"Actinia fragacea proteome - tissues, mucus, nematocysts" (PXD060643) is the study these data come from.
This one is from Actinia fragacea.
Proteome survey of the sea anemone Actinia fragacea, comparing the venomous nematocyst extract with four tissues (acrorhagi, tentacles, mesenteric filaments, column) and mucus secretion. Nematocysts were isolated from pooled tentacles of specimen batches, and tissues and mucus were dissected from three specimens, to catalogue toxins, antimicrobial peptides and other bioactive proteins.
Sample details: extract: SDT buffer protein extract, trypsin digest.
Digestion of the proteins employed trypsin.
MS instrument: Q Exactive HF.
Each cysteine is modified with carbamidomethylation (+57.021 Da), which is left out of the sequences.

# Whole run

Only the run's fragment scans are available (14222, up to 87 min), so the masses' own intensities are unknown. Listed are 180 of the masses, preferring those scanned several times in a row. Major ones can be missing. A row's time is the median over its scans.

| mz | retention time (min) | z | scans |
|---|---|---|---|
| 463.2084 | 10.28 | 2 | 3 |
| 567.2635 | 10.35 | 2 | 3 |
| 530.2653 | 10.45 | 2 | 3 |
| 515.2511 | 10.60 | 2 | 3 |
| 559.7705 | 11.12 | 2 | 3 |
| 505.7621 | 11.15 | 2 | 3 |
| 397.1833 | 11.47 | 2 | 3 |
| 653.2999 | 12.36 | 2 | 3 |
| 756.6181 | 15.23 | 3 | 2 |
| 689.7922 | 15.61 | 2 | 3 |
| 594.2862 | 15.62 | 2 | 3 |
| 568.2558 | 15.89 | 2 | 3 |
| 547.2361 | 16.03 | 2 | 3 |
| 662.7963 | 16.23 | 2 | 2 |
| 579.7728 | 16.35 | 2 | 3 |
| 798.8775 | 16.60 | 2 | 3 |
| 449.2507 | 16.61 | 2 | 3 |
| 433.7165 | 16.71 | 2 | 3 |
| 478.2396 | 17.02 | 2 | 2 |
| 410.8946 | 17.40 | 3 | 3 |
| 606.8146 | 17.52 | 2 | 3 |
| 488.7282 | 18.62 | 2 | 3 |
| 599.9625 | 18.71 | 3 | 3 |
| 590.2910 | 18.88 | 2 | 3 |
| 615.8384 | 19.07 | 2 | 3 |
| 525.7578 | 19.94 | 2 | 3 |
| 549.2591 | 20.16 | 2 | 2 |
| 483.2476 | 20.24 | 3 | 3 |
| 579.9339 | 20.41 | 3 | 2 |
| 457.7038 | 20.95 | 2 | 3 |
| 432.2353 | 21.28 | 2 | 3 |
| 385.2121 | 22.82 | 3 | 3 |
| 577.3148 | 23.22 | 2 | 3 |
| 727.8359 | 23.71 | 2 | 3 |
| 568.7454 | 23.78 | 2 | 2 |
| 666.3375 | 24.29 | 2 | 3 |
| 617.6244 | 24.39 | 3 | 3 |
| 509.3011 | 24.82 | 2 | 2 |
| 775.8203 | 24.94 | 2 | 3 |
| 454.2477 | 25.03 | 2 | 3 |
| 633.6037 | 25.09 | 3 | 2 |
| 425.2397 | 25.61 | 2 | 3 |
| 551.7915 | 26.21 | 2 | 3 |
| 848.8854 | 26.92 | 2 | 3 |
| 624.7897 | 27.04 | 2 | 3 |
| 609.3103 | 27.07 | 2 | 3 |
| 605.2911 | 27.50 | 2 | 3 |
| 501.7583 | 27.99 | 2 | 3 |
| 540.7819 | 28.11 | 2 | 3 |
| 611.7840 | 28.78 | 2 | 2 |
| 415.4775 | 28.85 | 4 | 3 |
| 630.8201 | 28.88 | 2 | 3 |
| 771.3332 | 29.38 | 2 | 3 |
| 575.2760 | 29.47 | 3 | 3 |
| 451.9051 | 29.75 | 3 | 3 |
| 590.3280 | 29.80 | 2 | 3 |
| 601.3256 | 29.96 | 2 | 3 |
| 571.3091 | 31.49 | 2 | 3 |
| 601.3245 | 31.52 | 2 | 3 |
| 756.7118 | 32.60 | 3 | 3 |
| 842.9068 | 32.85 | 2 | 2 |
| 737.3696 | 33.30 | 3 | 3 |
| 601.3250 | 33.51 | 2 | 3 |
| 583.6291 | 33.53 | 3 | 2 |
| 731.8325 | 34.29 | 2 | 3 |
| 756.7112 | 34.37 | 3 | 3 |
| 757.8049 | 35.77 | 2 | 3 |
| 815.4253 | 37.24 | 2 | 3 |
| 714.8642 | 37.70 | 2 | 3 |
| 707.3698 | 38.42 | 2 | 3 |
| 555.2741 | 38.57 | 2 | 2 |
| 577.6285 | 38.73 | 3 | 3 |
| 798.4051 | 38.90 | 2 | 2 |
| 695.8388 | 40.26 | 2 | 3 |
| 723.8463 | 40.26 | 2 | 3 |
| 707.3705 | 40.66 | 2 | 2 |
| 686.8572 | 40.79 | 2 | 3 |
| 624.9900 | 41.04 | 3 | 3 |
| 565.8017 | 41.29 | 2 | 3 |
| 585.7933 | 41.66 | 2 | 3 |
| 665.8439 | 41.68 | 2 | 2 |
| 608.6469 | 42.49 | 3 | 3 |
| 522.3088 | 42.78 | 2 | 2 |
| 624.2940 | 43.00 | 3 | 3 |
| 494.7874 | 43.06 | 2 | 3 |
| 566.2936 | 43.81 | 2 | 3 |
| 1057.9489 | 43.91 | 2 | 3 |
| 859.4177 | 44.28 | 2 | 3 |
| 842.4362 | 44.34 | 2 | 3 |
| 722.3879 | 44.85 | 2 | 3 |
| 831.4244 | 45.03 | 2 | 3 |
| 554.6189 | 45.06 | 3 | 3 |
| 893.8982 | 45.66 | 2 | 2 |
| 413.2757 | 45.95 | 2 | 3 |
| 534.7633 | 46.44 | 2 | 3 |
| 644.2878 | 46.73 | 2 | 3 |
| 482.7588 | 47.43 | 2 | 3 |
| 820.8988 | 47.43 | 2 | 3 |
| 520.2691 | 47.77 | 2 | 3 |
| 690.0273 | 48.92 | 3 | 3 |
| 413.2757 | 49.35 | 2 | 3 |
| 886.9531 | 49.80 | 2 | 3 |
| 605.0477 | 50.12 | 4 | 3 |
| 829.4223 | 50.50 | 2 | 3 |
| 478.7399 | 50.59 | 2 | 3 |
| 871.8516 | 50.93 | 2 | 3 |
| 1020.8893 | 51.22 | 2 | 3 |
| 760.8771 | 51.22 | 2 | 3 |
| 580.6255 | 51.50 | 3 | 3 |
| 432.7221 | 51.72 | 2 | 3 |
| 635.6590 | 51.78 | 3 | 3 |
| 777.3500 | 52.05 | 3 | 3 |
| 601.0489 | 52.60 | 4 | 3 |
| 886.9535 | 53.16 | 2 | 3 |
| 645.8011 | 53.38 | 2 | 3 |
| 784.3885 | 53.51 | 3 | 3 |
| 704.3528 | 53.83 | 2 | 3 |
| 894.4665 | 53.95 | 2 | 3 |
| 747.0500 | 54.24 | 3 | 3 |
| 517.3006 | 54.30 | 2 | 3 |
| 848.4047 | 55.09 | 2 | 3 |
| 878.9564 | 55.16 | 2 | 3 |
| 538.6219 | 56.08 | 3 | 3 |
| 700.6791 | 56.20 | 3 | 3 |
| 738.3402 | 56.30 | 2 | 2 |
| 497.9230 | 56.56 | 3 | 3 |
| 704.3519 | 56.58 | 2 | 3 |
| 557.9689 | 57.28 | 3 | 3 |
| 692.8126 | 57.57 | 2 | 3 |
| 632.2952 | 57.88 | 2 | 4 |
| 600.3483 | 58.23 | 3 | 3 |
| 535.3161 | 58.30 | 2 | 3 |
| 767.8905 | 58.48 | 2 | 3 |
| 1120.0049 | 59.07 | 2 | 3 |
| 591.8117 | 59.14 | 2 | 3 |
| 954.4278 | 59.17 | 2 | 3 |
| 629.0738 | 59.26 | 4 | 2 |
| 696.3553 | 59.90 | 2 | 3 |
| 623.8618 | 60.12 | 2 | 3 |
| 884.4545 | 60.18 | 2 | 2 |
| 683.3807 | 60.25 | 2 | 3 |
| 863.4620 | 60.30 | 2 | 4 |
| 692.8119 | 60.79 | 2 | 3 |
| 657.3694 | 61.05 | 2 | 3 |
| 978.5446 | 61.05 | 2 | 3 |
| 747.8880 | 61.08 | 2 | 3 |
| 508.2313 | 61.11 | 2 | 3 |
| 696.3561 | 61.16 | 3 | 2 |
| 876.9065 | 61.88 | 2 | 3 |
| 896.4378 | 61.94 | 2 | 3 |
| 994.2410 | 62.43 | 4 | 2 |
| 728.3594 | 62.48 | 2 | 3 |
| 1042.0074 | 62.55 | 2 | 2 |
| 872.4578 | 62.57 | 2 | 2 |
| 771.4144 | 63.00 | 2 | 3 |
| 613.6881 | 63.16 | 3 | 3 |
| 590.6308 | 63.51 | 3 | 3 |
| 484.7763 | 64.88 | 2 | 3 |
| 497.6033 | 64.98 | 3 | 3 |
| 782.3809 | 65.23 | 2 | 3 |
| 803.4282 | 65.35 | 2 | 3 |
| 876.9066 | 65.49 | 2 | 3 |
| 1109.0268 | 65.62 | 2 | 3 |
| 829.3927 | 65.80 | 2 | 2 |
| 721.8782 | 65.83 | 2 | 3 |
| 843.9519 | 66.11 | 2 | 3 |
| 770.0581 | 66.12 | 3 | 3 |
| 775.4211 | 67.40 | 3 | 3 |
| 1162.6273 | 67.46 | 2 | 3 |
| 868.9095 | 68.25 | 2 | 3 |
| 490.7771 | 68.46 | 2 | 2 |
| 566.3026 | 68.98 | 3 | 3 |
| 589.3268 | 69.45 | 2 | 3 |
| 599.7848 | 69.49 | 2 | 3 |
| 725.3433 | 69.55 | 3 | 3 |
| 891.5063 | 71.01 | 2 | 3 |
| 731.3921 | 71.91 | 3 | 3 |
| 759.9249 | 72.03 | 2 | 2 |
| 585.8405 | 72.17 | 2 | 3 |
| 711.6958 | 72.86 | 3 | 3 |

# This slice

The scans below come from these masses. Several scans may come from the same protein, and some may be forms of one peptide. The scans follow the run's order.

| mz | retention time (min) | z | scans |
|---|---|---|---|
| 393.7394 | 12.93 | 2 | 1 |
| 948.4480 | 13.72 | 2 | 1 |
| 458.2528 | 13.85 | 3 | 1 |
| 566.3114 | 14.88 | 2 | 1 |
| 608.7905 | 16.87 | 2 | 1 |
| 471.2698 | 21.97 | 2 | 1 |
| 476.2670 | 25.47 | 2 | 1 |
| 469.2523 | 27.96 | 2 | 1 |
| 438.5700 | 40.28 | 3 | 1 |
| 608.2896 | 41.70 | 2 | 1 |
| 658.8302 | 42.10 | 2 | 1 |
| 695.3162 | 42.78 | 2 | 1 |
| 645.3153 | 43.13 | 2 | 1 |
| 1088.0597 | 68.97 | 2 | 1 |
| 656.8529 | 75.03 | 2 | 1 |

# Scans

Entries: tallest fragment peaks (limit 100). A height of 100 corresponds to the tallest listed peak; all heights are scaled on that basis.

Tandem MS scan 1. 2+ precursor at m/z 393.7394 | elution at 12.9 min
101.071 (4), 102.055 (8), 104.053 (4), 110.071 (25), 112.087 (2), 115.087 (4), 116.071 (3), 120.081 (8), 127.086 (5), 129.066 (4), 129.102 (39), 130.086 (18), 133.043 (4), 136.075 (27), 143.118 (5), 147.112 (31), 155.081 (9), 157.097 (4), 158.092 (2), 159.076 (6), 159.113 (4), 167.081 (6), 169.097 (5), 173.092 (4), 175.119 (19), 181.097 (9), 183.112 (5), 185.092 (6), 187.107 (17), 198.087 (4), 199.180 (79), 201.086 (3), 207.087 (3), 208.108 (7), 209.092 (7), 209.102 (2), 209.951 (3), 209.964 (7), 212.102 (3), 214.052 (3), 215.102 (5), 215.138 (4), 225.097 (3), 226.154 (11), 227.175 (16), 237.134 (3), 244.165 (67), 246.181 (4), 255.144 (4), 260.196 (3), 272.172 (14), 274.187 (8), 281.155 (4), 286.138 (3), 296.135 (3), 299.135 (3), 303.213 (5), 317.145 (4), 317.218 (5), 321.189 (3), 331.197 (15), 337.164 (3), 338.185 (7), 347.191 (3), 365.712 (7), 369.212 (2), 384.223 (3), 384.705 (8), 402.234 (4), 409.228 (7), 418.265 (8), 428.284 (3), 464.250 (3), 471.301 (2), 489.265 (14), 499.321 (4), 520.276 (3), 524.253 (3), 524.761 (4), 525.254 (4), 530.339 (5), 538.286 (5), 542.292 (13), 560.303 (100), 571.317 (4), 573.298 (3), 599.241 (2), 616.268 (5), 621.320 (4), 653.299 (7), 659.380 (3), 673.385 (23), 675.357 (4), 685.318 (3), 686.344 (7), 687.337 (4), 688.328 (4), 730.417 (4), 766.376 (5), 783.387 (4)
Best candidate: IIASASPK (firm, 99%)
Annotated peaks:
* 147.112 = y1
* 244.165 = y2
* 331.197 = y3
* 402.234 = y4
* 489.265 = y5
* 560.303 = y6
* 673.385 = y7
* 227.175 = b2
* 129.102 = y1-H2O
* 130.086 = y1-NH3
* 226.154 = y2-H2O
* 384.223 = y4-H2O
* 542.292 = y6-H2O
* 199.180 = a2
* 157.097 = internal-SP-CO
* 159.076 = internal-AS
* 167.081 = internal-SP-H2O
* 185.092 = internal-SP
* 317.145 = internal-ASAS

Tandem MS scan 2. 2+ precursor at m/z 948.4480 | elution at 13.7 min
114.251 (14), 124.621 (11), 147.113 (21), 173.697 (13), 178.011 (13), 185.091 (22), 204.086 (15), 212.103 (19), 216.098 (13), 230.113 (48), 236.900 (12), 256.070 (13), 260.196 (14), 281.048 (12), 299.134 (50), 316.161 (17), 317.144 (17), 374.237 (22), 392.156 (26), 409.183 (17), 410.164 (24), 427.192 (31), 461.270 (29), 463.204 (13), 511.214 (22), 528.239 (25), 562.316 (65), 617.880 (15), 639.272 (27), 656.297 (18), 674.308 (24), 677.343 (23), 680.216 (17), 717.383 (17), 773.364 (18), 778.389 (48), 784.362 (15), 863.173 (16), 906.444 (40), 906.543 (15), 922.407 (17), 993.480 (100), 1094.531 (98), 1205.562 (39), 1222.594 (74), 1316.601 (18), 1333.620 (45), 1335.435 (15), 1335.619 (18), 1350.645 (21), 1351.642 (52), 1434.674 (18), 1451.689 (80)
Best candidate: GGTTQTQQTSQTDTSNIK (firm, 99%)
Annotated peaks:
* 147.113 = y1
* 260.196 = y2
* 374.237 = y3
* 461.270 = y4
* 562.316 = y5
* 677.343 = y6
* 778.389 = y7
* 906.444 = y8
* 993.480 = y9
* 1094.531 = y10
* 1222.594 = y11
* 1350.645 = y12
* 1451.689 = y13
* 216.098 = b3
* 317.144 = b4
* 674.308 = b7
* 1205.562 = y11-NH3
* 1333.620 = y12-NH3
* 1434.674 = y13-NH3
* 299.134 = b4-H2O
* 427.192 = b5-H2O
* 528.239 = b6-H2O
* 656.297 = b7-H2O
* 784.362 = b8-H2O
* 212.103 = internal-TQ-H2O
* 230.113 = internal-TQ

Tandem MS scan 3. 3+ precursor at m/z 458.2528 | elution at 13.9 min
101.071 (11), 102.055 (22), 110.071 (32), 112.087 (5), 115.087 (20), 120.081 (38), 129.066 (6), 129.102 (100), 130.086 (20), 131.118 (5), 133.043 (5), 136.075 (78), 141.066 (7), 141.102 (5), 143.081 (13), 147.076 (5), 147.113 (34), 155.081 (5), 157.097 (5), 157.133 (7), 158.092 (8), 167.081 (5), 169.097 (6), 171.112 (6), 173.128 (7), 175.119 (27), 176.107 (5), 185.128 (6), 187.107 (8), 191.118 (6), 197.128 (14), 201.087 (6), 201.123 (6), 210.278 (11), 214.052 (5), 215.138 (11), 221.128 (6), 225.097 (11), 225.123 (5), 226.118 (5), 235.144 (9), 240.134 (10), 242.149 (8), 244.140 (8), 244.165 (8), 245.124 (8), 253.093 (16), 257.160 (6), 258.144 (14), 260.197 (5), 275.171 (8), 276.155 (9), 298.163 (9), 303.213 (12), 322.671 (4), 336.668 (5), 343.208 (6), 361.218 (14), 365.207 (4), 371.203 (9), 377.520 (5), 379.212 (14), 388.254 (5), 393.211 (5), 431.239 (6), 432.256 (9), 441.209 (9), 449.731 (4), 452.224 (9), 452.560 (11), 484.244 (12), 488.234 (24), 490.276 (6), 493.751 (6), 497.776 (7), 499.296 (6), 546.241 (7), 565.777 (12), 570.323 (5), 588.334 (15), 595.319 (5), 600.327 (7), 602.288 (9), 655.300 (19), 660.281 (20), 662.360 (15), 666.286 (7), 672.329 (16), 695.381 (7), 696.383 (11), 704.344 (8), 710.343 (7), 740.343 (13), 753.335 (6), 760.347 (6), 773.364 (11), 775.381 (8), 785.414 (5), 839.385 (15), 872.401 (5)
Best candidate: KREEEIEALQK (good, 90%)
Annotated peaks:
* 147.113 = y1
* 275.171 = y2
* 388.254 = y3
* 588.334 = y5
* 672.329 = b5
* 336.668 = b5++
* 785.414 = b6
* 393.211 = b6++
* 129.102 = y1-H2O
* 130.086 = y1-NH3
* 257.160 = y2-H2O
* 258.144 = y2-NH3
* 570.323 = y5-H2O
* 655.300 = b5-NH3
* 484.244 = b8-H2O++
* 101.071 = Q immonium
* 102.055 = E immonium
* 112.087 = R-NH3 immonium

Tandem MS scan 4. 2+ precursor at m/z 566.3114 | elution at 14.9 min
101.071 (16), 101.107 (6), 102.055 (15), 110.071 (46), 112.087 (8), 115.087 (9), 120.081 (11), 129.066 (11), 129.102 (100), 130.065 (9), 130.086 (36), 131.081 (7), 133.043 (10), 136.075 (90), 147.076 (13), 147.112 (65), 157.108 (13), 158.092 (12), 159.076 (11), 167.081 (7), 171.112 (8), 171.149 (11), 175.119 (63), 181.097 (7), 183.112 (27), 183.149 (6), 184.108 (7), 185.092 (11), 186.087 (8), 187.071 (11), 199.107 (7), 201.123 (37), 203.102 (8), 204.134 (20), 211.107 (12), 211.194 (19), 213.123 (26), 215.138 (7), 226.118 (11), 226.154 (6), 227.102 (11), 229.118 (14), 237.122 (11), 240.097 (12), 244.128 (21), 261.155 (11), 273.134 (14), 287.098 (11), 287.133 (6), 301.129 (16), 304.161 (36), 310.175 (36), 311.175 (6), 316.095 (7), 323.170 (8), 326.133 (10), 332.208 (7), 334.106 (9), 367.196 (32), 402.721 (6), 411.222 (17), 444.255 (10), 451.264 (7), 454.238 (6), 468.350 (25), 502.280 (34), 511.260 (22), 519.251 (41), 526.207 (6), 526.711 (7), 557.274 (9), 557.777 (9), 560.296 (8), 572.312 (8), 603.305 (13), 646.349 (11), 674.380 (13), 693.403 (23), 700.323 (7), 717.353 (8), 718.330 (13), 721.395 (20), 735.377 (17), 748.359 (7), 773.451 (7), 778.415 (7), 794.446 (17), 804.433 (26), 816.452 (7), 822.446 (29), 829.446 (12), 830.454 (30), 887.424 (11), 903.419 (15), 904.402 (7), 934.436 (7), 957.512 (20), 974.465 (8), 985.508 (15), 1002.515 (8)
Best candidate: RPAEGPITYK (fair, 80%)
Annotated peaks:
* 147.112 = y1
* 310.175 = y2
* 411.222 = y3
* 454.238 = b4
* 511.260 = b5
* 721.395 = b7
* 822.446 = b8
* 985.508 = b9
* 129.102 = y1-H2O
* 130.086 = y1-NH3
* 804.433 = b8-H2O
* 402.721 = b8-H2O++
* 693.403 = a7
* 794.446 = a8
* 957.512 = a9
* 101.107 = K immonium
* 102.055 = E immonium
* 112.087 = R-NH3 immonium
* 136.075 = Y immonium

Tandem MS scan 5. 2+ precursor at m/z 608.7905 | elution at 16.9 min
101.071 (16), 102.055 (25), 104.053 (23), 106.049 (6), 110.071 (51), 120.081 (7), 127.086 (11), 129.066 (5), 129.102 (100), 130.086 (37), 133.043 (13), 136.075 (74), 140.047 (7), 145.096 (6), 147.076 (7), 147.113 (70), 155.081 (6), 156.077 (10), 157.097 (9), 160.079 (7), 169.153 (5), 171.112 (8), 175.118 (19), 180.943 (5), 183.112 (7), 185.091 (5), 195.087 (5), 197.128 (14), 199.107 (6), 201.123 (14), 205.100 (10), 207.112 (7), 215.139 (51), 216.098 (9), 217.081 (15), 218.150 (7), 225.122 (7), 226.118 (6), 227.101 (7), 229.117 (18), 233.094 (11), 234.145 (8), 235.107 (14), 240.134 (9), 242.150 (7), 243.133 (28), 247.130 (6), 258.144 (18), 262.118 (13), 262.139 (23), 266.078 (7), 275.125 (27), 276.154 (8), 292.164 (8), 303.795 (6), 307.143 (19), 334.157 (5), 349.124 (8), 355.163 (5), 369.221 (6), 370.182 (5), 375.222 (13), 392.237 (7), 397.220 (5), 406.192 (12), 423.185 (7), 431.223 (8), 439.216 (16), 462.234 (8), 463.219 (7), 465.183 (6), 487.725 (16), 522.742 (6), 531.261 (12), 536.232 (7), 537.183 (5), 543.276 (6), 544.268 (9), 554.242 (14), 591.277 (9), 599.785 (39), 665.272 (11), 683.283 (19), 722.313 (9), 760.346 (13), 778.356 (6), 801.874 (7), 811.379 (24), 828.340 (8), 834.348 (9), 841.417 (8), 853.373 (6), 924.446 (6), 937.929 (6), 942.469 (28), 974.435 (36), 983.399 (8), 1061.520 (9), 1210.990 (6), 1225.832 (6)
Best candidate: ELYKEDYEK (firm, 99%)
Annotated peaks:
* 147.113 = y1
* 276.154 = y2
* 439.216 = y3
* 554.242 = y4
* 683.283 = y5
* 811.379 = y6
* 974.435 = y7
* 487.725 = y7++
* 544.268 = y8++
* 243.133 = b2
* 406.192 = b3
* 778.356 = b6
* 129.102 = y1-H2O
* 130.086 = y1-NH3
* 258.144 = y2-H2O
* 536.232 = y4-H2O
* 665.272 = y5-H2O
* 225.122 = b2-H2O
* 760.346 = b6-H2O
* 102.055 = a1
* 215.139 = a2
* 599.785 = prec-H2O++
* 537.183 = internal-EDYE
* 136.075 = Y immonium

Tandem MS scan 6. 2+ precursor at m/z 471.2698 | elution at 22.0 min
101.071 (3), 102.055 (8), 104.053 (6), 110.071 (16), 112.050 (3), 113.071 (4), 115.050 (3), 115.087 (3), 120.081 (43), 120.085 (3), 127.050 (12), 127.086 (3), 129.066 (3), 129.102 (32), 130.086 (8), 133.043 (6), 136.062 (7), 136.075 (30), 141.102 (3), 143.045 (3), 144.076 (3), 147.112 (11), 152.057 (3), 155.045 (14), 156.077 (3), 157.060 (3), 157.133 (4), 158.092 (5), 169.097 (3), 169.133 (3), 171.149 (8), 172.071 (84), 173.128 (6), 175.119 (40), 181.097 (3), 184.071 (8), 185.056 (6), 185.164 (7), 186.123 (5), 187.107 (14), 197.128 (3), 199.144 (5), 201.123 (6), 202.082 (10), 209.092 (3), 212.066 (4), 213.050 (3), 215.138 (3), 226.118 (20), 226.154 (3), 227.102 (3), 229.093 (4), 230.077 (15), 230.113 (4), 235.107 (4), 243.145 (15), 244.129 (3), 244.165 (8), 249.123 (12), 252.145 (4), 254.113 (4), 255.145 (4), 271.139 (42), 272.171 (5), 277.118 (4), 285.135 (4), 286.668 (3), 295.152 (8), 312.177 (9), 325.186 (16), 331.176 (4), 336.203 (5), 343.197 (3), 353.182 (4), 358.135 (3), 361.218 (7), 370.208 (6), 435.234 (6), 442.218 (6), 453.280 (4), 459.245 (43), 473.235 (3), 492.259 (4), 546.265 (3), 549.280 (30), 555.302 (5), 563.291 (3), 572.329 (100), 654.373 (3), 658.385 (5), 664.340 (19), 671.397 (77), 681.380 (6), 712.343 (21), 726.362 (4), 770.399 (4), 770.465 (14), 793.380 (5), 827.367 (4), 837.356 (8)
Best candidate: GNVVIFHR (firm, 99%)
Annotated peaks:
* 175.119 = y1
* 312.177 = y2
* 459.245 = y3
* 572.329 = y4
* 286.668 = y4++
* 671.397 = y5
* 336.203 = y5++
* 770.465 = y6
* 172.071 = b2
* 271.139 = b3
* 370.208 = b4
* 158.092 = y1-NH3
* 295.152 = y2-NH3
* 442.218 = y3-NH3
* 555.302 = y4-NH3
* 654.373 = y5-NH3
* 155.045 = b2-NH3
* 254.113 = b3-NH3
* 353.182 = b4-NH3
* 144.076 = a2
* 243.145 = a3
* 171.149 = internal-VV-CO
* 199.144 = internal-VV
* 285.135 = internal-FH
* 110.071 = H immonium
* 120.081 = F immonium

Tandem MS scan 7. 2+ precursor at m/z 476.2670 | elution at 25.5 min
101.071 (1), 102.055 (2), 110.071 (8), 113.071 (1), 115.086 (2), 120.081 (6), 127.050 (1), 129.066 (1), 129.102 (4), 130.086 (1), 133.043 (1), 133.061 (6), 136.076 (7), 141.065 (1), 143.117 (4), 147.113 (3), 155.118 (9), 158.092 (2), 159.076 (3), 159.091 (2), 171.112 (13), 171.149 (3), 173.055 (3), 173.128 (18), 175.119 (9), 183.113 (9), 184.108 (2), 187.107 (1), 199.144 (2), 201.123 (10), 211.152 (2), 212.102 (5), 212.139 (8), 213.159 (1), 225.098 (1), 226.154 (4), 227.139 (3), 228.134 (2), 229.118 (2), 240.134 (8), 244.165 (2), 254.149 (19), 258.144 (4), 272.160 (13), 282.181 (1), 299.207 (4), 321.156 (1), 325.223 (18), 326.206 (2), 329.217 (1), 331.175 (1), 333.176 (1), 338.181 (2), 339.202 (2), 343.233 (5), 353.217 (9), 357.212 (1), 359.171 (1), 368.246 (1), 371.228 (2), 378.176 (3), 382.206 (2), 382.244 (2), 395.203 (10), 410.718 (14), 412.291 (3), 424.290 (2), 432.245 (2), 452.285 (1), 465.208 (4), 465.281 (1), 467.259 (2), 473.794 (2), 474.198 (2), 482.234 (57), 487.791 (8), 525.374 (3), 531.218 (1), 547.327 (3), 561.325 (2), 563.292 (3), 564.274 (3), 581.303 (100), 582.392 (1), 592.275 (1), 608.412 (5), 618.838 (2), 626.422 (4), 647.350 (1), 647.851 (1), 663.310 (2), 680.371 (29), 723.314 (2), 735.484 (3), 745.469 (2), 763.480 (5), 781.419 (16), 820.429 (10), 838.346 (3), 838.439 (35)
Best candidate: LGTVVSGYR (firm, 99%)
Annotated peaks:
* 175.119 = y1
* 338.181 = y2
* 395.203 = y3
* 482.234 = y4
* 581.303 = y5
* 680.371 = y6
* 781.419 = y7
* 838.439 = y8
* 171.112 = b2
* 272.160 = b3
* 371.228 = b4
* 158.092 = y1-NH3
* 321.156 = y2-NH3
* 378.176 = y3-NH3
* 465.208 = y4-NH3
* 563.292 = y5-H2O
* 564.274 = y5-NH3
* 382.206 = y7-H2O++
* 820.429 = y8-H2O
* 410.718 = y8-H2O++
* 254.149 = b3-H2O
* 353.217 = b4-H2O
* 452.285 = b5-H2O
* 143.117 = a2
* 244.165 = a3
* 343.233 = a4
* 467.259 = prec-H2O++
* 141.065 = internal-GT-H2O
* 159.076 = internal-GT
* 171.149 = internal-VV-CO
* 173.128 = internal-TV-CO
* 183.113 = internal-TV-H2O
* 187.107 = internal-VS
* 199.144 = internal-VV
* 201.123 = internal-TV
* 240.134 = internal-GTV-H2O
* 258.144 = internal-GTV
* 357.212 = internal-GTVV
* 136.076 = Y immonium

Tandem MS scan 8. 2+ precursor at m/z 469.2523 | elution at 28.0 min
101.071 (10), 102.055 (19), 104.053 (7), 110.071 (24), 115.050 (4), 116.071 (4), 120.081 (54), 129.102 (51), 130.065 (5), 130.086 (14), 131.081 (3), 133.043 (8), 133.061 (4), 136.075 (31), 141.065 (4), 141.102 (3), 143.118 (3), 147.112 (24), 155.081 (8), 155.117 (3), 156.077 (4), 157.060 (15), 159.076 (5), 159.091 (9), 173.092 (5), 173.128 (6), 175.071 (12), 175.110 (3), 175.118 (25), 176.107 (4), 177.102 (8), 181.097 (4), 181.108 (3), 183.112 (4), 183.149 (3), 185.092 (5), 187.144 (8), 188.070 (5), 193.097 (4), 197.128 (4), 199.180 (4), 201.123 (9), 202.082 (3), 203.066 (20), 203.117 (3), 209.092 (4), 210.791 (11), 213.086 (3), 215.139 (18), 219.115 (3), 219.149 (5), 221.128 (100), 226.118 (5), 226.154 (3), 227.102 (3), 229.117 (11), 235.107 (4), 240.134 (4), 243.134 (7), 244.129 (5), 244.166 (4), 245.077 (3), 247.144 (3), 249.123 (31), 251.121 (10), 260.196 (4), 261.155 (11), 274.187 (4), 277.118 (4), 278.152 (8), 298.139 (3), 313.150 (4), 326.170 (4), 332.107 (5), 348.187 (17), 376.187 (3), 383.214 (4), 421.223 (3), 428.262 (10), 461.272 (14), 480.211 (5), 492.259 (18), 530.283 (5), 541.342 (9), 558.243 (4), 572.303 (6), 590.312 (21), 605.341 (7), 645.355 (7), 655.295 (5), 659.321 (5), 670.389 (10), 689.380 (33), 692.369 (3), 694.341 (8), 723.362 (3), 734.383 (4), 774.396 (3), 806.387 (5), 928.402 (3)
Best candidate: TFVELSNK (firm, 99%)
Annotated peaks:
* 147.112 = y1
* 261.155 = y2
* 461.272 = y4
* 689.380 = y6
* 249.123 = b2
* 348.187 = b3
* 590.312 = b5
* 129.102 = y1-H2O
* 130.086 = y1-NH3
* 244.129 = y2-NH3
* 572.303 = b5-H2O
* 221.128 = a2
* 376.187 = internal-FVE
* 102.055 = E immonium
* 120.081 = F immonium

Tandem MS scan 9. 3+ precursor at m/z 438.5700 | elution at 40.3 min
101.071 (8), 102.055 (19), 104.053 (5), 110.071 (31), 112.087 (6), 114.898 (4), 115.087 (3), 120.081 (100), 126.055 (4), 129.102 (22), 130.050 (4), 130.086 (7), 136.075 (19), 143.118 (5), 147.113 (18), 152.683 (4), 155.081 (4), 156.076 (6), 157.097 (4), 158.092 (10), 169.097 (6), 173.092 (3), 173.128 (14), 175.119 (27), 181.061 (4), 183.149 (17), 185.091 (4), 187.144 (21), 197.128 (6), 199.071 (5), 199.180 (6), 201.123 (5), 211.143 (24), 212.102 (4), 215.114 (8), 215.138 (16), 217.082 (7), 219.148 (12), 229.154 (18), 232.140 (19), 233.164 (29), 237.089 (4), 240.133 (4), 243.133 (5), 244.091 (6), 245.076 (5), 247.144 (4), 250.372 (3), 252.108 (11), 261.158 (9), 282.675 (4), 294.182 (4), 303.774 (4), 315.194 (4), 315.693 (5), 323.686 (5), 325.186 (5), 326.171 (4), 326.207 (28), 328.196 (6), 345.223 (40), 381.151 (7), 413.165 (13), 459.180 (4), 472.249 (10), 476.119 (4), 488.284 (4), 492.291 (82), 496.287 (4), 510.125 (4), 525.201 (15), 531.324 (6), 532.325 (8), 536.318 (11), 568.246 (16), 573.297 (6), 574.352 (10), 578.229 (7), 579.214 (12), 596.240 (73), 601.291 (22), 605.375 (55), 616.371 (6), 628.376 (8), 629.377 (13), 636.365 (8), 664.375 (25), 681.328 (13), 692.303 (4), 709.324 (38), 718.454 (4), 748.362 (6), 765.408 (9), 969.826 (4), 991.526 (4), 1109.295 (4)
Best candidate: HNESGAILFIGR (firm, 99%)
Annotated peaks:
* 175.119 = y1
* 232.140 = y2
* 345.223 = y3
* 492.291 = y4
* 605.375 = y5
* 718.454 = y6
* 252.108 = b2
* 381.151 = b3
* 525.201 = b5
* 596.240 = b6
* 709.324 = b7
* 158.092 = y1-NH3
* 215.114 = y2-NH3
* 328.196 = y3-NH3
* 578.229 = b6-H2O
* 579.214 = b6-NH3
* 692.303 = b7-NH3
* 568.246 = a6
* 681.328 = a7
* 199.071 = internal-ES-H2O
* 217.082 = internal-ES
* 233.164 = internal-LF-CO
* 244.091 = internal-NE
* 261.158 = internal-LF
* 102.055 = E immonium
* 110.071 = H immonium
* 112.087 = R-NH3 immonium
* 120.081 = F immonium

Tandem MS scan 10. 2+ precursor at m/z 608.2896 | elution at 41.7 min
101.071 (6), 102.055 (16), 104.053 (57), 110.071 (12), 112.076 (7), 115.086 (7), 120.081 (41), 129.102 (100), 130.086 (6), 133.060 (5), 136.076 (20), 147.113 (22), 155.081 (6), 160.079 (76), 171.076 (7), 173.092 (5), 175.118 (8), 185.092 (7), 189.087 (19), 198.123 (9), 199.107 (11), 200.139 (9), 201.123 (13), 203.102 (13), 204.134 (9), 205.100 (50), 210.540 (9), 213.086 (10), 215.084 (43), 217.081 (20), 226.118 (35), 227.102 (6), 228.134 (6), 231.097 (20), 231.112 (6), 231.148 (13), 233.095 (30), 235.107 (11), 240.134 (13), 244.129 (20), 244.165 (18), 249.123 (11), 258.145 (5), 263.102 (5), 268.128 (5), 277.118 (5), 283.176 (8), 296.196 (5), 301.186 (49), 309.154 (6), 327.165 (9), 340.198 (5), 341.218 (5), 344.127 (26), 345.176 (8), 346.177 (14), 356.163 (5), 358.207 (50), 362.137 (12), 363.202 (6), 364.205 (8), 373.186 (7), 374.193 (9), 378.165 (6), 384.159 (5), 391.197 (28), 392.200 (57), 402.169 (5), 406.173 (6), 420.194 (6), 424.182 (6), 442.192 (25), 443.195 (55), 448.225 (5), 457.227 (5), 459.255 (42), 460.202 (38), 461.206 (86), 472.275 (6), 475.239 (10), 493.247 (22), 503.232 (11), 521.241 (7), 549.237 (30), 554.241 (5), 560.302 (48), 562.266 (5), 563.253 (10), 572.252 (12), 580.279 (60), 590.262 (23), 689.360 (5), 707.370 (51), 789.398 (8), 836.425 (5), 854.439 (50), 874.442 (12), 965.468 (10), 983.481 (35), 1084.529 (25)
Best candidate: MTEFFTTGPGK (firm, 99%)
Annotated peaks:
* 147.113 = y1
* 204.134 = y2
* 301.186 = y3
* 358.207 = y4
* 459.255 = y5
* 560.302 = y6
* 707.370 = y7
* 854.439 = y8
* 983.481 = y9
* 1084.529 = y10
* 233.095 = b2
* 362.137 = b3
* 129.102 = y1-H2O
* 130.086 = y1-NH3
* 283.176 = y3-H2O
* 340.198 = y4-H2O
* 689.360 = y7-H2O
* 836.425 = y8-H2O
* 965.468 = y9-H2O
* 215.084 = b2-H2O
* 344.127 = b3-H2O
* 205.100 = a2
* 378.165 = internal-TEF
* 102.055 = E immonium
* 104.053 = M immonium
* 120.081 = F immonium

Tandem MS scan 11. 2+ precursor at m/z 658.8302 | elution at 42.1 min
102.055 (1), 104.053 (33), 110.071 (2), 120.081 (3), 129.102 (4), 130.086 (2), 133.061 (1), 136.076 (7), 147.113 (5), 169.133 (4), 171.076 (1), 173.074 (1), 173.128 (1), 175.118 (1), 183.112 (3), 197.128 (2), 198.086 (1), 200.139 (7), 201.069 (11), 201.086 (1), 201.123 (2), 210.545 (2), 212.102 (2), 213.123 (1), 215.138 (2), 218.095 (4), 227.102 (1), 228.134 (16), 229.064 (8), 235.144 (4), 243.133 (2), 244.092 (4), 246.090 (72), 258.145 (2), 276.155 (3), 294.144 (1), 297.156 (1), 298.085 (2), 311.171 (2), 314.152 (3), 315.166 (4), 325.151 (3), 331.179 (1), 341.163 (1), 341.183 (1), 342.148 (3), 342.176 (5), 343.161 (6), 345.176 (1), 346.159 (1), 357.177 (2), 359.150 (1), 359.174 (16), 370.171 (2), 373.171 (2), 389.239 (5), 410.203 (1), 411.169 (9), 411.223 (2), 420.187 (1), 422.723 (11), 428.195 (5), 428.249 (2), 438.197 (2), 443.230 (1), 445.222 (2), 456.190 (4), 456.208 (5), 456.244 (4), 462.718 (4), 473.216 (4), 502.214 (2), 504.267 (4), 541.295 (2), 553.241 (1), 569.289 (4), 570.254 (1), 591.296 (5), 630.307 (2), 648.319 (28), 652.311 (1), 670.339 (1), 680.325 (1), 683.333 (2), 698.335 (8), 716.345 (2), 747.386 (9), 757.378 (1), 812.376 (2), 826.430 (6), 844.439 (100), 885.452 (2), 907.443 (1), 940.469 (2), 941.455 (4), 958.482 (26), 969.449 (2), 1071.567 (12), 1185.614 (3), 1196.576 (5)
Best candidate: MNLNPVGSDLEK (firm, 99%)
Annotated peaks:
* 147.113 = y1
* 276.155 = y2
* 389.239 = y3
* 504.267 = y4
* 591.296 = y5
* 648.319 = y6
* 747.386 = y7
* 844.439 = y8
* 422.723 = y8++
* 958.482 = y9
* 1071.567 = y10
* 1185.614 = y11
* 246.090 = b2
* 359.174 = b3
* 473.216 = b4
* 129.102 = y1-H2O
* 130.086 = y1-NH3
* 258.145 = y2-H2O
* 630.307 = y6-H2O
* 826.430 = y8-H2O
* 940.469 = y9-H2O
* 941.455 = y9-NH3
* 229.064 = b2-NH3
* 341.163 = b3-H2O
* 342.148 = b3-NH3
* 456.190 = b4-NH3
* 553.241 = b5-NH3
* 652.311 = b6-NH3
* 218.095 = a2
* 331.179 = a3
* 445.222 = a4
* 169.133 = internal-PV-CO
* 197.128 = internal-PV
* 200.139 = internal-NL-CO
* 212.102 = internal-NP
* 215.138 = internal-LE-CO
* 228.134 = internal-NL
* 243.133 = internal-LE
* 311.171 = internal-NPV
* 341.183 = internal-PVGS
* 342.176 = internal-NLN
* 373.171 = internal-GSDL
* 456.208 = internal-PVGSD
* 569.289 = internal-PVGSDL
* 102.055 = E immonium
* 104.053 = M immonium

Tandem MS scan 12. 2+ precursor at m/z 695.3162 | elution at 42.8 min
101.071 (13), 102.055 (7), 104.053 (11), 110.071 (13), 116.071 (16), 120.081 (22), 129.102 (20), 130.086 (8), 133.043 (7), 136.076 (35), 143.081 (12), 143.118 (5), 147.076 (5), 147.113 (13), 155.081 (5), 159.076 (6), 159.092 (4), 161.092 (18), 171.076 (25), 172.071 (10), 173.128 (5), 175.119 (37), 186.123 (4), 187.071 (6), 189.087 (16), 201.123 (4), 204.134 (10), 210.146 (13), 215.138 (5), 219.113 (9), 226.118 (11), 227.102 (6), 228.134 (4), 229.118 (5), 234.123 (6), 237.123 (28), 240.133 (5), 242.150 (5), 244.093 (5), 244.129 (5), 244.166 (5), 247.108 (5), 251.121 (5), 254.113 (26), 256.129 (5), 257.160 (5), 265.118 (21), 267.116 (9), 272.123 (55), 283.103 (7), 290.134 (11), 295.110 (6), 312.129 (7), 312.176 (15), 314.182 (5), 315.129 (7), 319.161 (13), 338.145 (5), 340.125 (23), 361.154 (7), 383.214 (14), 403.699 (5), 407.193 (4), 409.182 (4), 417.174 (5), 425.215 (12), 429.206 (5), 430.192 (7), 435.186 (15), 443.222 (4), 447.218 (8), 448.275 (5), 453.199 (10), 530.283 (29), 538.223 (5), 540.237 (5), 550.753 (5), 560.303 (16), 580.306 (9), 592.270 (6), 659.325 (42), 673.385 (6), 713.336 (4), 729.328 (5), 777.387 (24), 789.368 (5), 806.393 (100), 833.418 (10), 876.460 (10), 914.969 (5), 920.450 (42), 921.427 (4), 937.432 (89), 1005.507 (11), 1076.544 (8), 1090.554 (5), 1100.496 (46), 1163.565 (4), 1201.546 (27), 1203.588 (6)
Best candidate: STTYMFEFAHR (firm, 99%)
Annotated peaks:
* 175.119 = y1
* 312.176 = y2
* 383.214 = y3
* 530.283 = y4
* 659.325 = y5
* 806.393 = y6
* 403.699 = y6++
* 937.432 = y7
* 1100.496 = y8
* 550.753 = y8++
* 1201.546 = y9
* 189.087 = b2
* 290.134 = b3
* 453.199 = b4
* 789.368 = y6-NH3
* 592.270 = y9-H2O++
* 171.076 = b2-H2O
* 272.123 = b3-H2O
* 435.186 = b4-H2O
* 161.092 = a2
* 219.113 = internal-FA
* 237.123 = internal-TY-CO
* 247.108 = internal-TY-H2O
* 265.118 = internal-TY
* 267.116 = internal-YM-CO
* 295.110 = internal-YM
* 102.055 = E immonium
* 104.053 = M immonium
* 110.071 = H immonium
* 120.081 = F immonium
* 136.076 = Y immonium

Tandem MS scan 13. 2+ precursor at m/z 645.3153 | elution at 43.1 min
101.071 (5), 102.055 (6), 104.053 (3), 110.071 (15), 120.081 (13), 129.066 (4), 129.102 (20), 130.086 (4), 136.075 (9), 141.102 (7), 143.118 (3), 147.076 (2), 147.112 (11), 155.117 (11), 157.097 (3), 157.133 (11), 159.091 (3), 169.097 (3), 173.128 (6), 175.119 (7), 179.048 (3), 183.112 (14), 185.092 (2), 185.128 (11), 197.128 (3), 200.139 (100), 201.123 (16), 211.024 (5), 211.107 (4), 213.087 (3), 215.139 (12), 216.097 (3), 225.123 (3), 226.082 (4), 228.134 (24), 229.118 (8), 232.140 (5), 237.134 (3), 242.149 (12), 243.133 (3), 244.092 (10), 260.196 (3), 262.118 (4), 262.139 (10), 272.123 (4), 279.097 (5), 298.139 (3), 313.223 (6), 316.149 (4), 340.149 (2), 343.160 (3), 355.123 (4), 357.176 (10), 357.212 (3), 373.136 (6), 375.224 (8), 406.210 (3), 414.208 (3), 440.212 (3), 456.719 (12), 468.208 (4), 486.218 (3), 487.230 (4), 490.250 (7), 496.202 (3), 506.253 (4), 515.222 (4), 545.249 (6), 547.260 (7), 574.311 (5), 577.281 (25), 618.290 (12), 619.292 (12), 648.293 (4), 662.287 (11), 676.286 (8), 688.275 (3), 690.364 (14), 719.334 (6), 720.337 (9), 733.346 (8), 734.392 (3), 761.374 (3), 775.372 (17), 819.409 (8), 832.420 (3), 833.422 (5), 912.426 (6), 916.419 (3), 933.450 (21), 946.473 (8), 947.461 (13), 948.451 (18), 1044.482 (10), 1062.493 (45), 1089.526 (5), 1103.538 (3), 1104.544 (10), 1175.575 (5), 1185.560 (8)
Best candidate: NIENEISDIDK (firm, 99%)
Annotated peaks:
* 147.112 = y1
* 262.139 = y2
* 375.224 = y3
* 490.250 = y4
* 577.281 = y5
* 690.364 = y6
* 819.409 = y7
* 933.450 = y8
* 1062.493 = y9
* 1175.575 = y10
* 228.134 = b2
* 357.176 = b3
* 129.102 = y1-H2O
* 130.086 = y1-NH3
* 357.212 = y3-H2O
* 916.419 = y8-NH3
* 1044.482 = y9-H2O
* 211.107 = b2-NH3
* 340.149 = b3-NH3
* 200.139 = a2
* 298.139 = internal-ISD-H2O
* 316.149 = internal-ISD
* 355.123 = internal-ENE-H2O
* 373.136 = internal-ENE
* 486.218 = internal-IENE
* 102.055 = E immonium
Probable second peptide in the scan: YDVHIDWEGR (2+, m/z 645.30): y1 175.119, y2 232.140, b2 279.097, b4 515.222, y4 547.260, y5 662.287, y6 775.372, y7 912.426

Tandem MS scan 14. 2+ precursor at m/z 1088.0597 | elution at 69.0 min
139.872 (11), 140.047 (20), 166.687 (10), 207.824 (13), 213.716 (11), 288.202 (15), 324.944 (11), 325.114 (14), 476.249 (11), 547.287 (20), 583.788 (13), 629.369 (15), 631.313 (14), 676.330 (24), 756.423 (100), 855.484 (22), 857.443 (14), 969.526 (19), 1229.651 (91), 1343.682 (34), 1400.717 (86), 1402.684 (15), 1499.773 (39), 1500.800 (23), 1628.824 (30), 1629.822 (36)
Best candidate: AGFTAVEVGNPYNVPIEELR (firm, 99%)
Annotated peaks:
* 288.202 = y2
* 756.423 = y6
* 855.484 = y7
* 969.526 = y8
* 1229.651 = y10
* 1343.682 = y11
* 1400.717 = y12
* 1499.773 = y13
* 1628.824 = y14
* 547.287 = b6
* 676.330 = b7
* 1629.822 = b16

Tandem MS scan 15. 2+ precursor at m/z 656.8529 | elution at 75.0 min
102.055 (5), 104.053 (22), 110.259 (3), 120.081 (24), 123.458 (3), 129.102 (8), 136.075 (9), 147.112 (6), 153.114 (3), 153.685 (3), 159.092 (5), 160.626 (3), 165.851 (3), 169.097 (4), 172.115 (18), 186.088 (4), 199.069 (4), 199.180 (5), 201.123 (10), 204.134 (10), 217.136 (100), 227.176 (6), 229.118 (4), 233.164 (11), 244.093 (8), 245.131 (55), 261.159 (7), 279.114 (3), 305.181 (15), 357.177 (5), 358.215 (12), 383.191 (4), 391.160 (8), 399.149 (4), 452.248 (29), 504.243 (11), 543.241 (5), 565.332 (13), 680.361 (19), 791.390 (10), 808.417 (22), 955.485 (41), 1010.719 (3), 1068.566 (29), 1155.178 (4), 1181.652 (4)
Best candidate: MLLFQDIFTGK (firm, 99%)
Annotated peaks:
* 147.112 = y1
* 204.134 = y2
* 305.181 = y3
* 452.248 = y4
* 565.332 = y5
* 680.361 = y6
* 808.417 = y7
* 955.485 = y8
* 1068.566 = y9
* 1181.652 = y10
* 245.131 = b2
* 358.215 = b3
* 129.102 = y1-H2O
* 791.390 = y7-NH3
* 217.136 = a2
* 199.180 = internal-LL-CO
* 201.123 = internal-DI-CO
* 227.176 = internal-LL
* 229.118 = internal-DI
* 233.164 = internal-LF-CO
* 244.093 = internal-QD
* 261.159 = internal-LF
* 357.177 = internal-QDI
* 391.160 = internal-FQD
* 504.243 = internal-LFQD
* 104.053 = M immonium
* 120.081 = F immonium

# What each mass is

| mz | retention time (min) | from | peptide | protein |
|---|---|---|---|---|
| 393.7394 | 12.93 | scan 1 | IIASASPK | Angiotensin-converting enzyme (A0A6P8IMP8) |
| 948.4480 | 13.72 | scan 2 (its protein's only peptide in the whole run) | GGTTQTQQTSQTDTSNIK | Ubiquitin-associated protein 2-like isoform X1 (A0A6P8HP15) (rests on one peptide) |
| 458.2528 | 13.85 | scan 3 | KREEEIEALQK | Coiled-coil domain-containing protein 22 homolog (A0A6P8HHD1) |
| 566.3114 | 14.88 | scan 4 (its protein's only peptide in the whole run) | RPAEGPITYK (uncertain) | Mucin-5AC-like (A0A6P8H780), if the peptide is right (rests on one peptide) |
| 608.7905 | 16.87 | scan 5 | ELYKEDYEK | Glucosidase 2 subunit beta (A0A6P8HD93) |
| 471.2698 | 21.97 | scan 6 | GNVVIFHR | Peptidyl-glycine alpha-amidating monooxygenase B-like isoform X1 (A0A6P8HEP5) |
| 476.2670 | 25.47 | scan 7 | LGTVVSGYR | Peptidyl-glycine alpha-amidating monooxygenase B-like isoform X1 (A0A6P8HEP5) |
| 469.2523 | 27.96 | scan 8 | TFVELSNK | Angiotensin-converting enzyme (A0A6P8IMP8) |
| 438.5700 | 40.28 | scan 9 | HNESGAILFIGR | Leukocyte elastase inhibitor-like (A0A6P8HXD8) |
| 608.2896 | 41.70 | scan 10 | MTEFFTTGPGK | Translationally-controlled tumor protein homolog (A0A6P8HQX1) |
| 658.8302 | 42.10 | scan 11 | MNLNPVGSDLEK | Myosin-2 essential light chain-like (A0A6P8J4P7) |
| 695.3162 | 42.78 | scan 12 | STTYMFEFAHR | Cholinesterase 1-like (A0A6P8HBL6) |
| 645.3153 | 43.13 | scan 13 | NIENEISDIDK | Glucosidase 2 subunit beta (A0A6P8HD93) |
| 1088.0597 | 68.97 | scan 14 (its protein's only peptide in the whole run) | AGFTAVEVGNPYNVPIEELR | Putative hydroxypyruvate isomerase (A0A6P8HT19) (rests on one peptide) |
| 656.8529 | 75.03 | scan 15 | MLLFQDIFTGK | Translationally-controlled tumor protein homolog (A0A6P8HQX1) |

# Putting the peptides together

- Scans 1 and 8: 2 peptides of Angiotensin-converting enzyme (LOC116302489, A0A6P8IMP8, Actinia tenebrosa). These scans cover residues 131-138 and 210-217 of its 660 residues.
- Scans 5 and 13: 2 peptides of Glucosidase 2 subunit beta (LOC116287952, A0A6P8HD93, Actinia tenebrosa). These scans cover residues 129-137 and 352-362 of its 490 residues.
- Scans 6 and 7: 2 peptides of Peptidyl-glycine alpha-amidating monooxygenase B-like isoform X1 (LOC116290559, A0A6P8HEP5, Actinia tenebrosa). These scans cover residues 241-249 and 411-418 of its 696 residues.
- Scans 10 and 15: 2 peptides of Translationally-controlled tumor protein homolog (LOC116291963, A0A6P8HQX1, Actinia tenebrosa). These scans cover residues 1-11 and 118-128 of its 179 residues.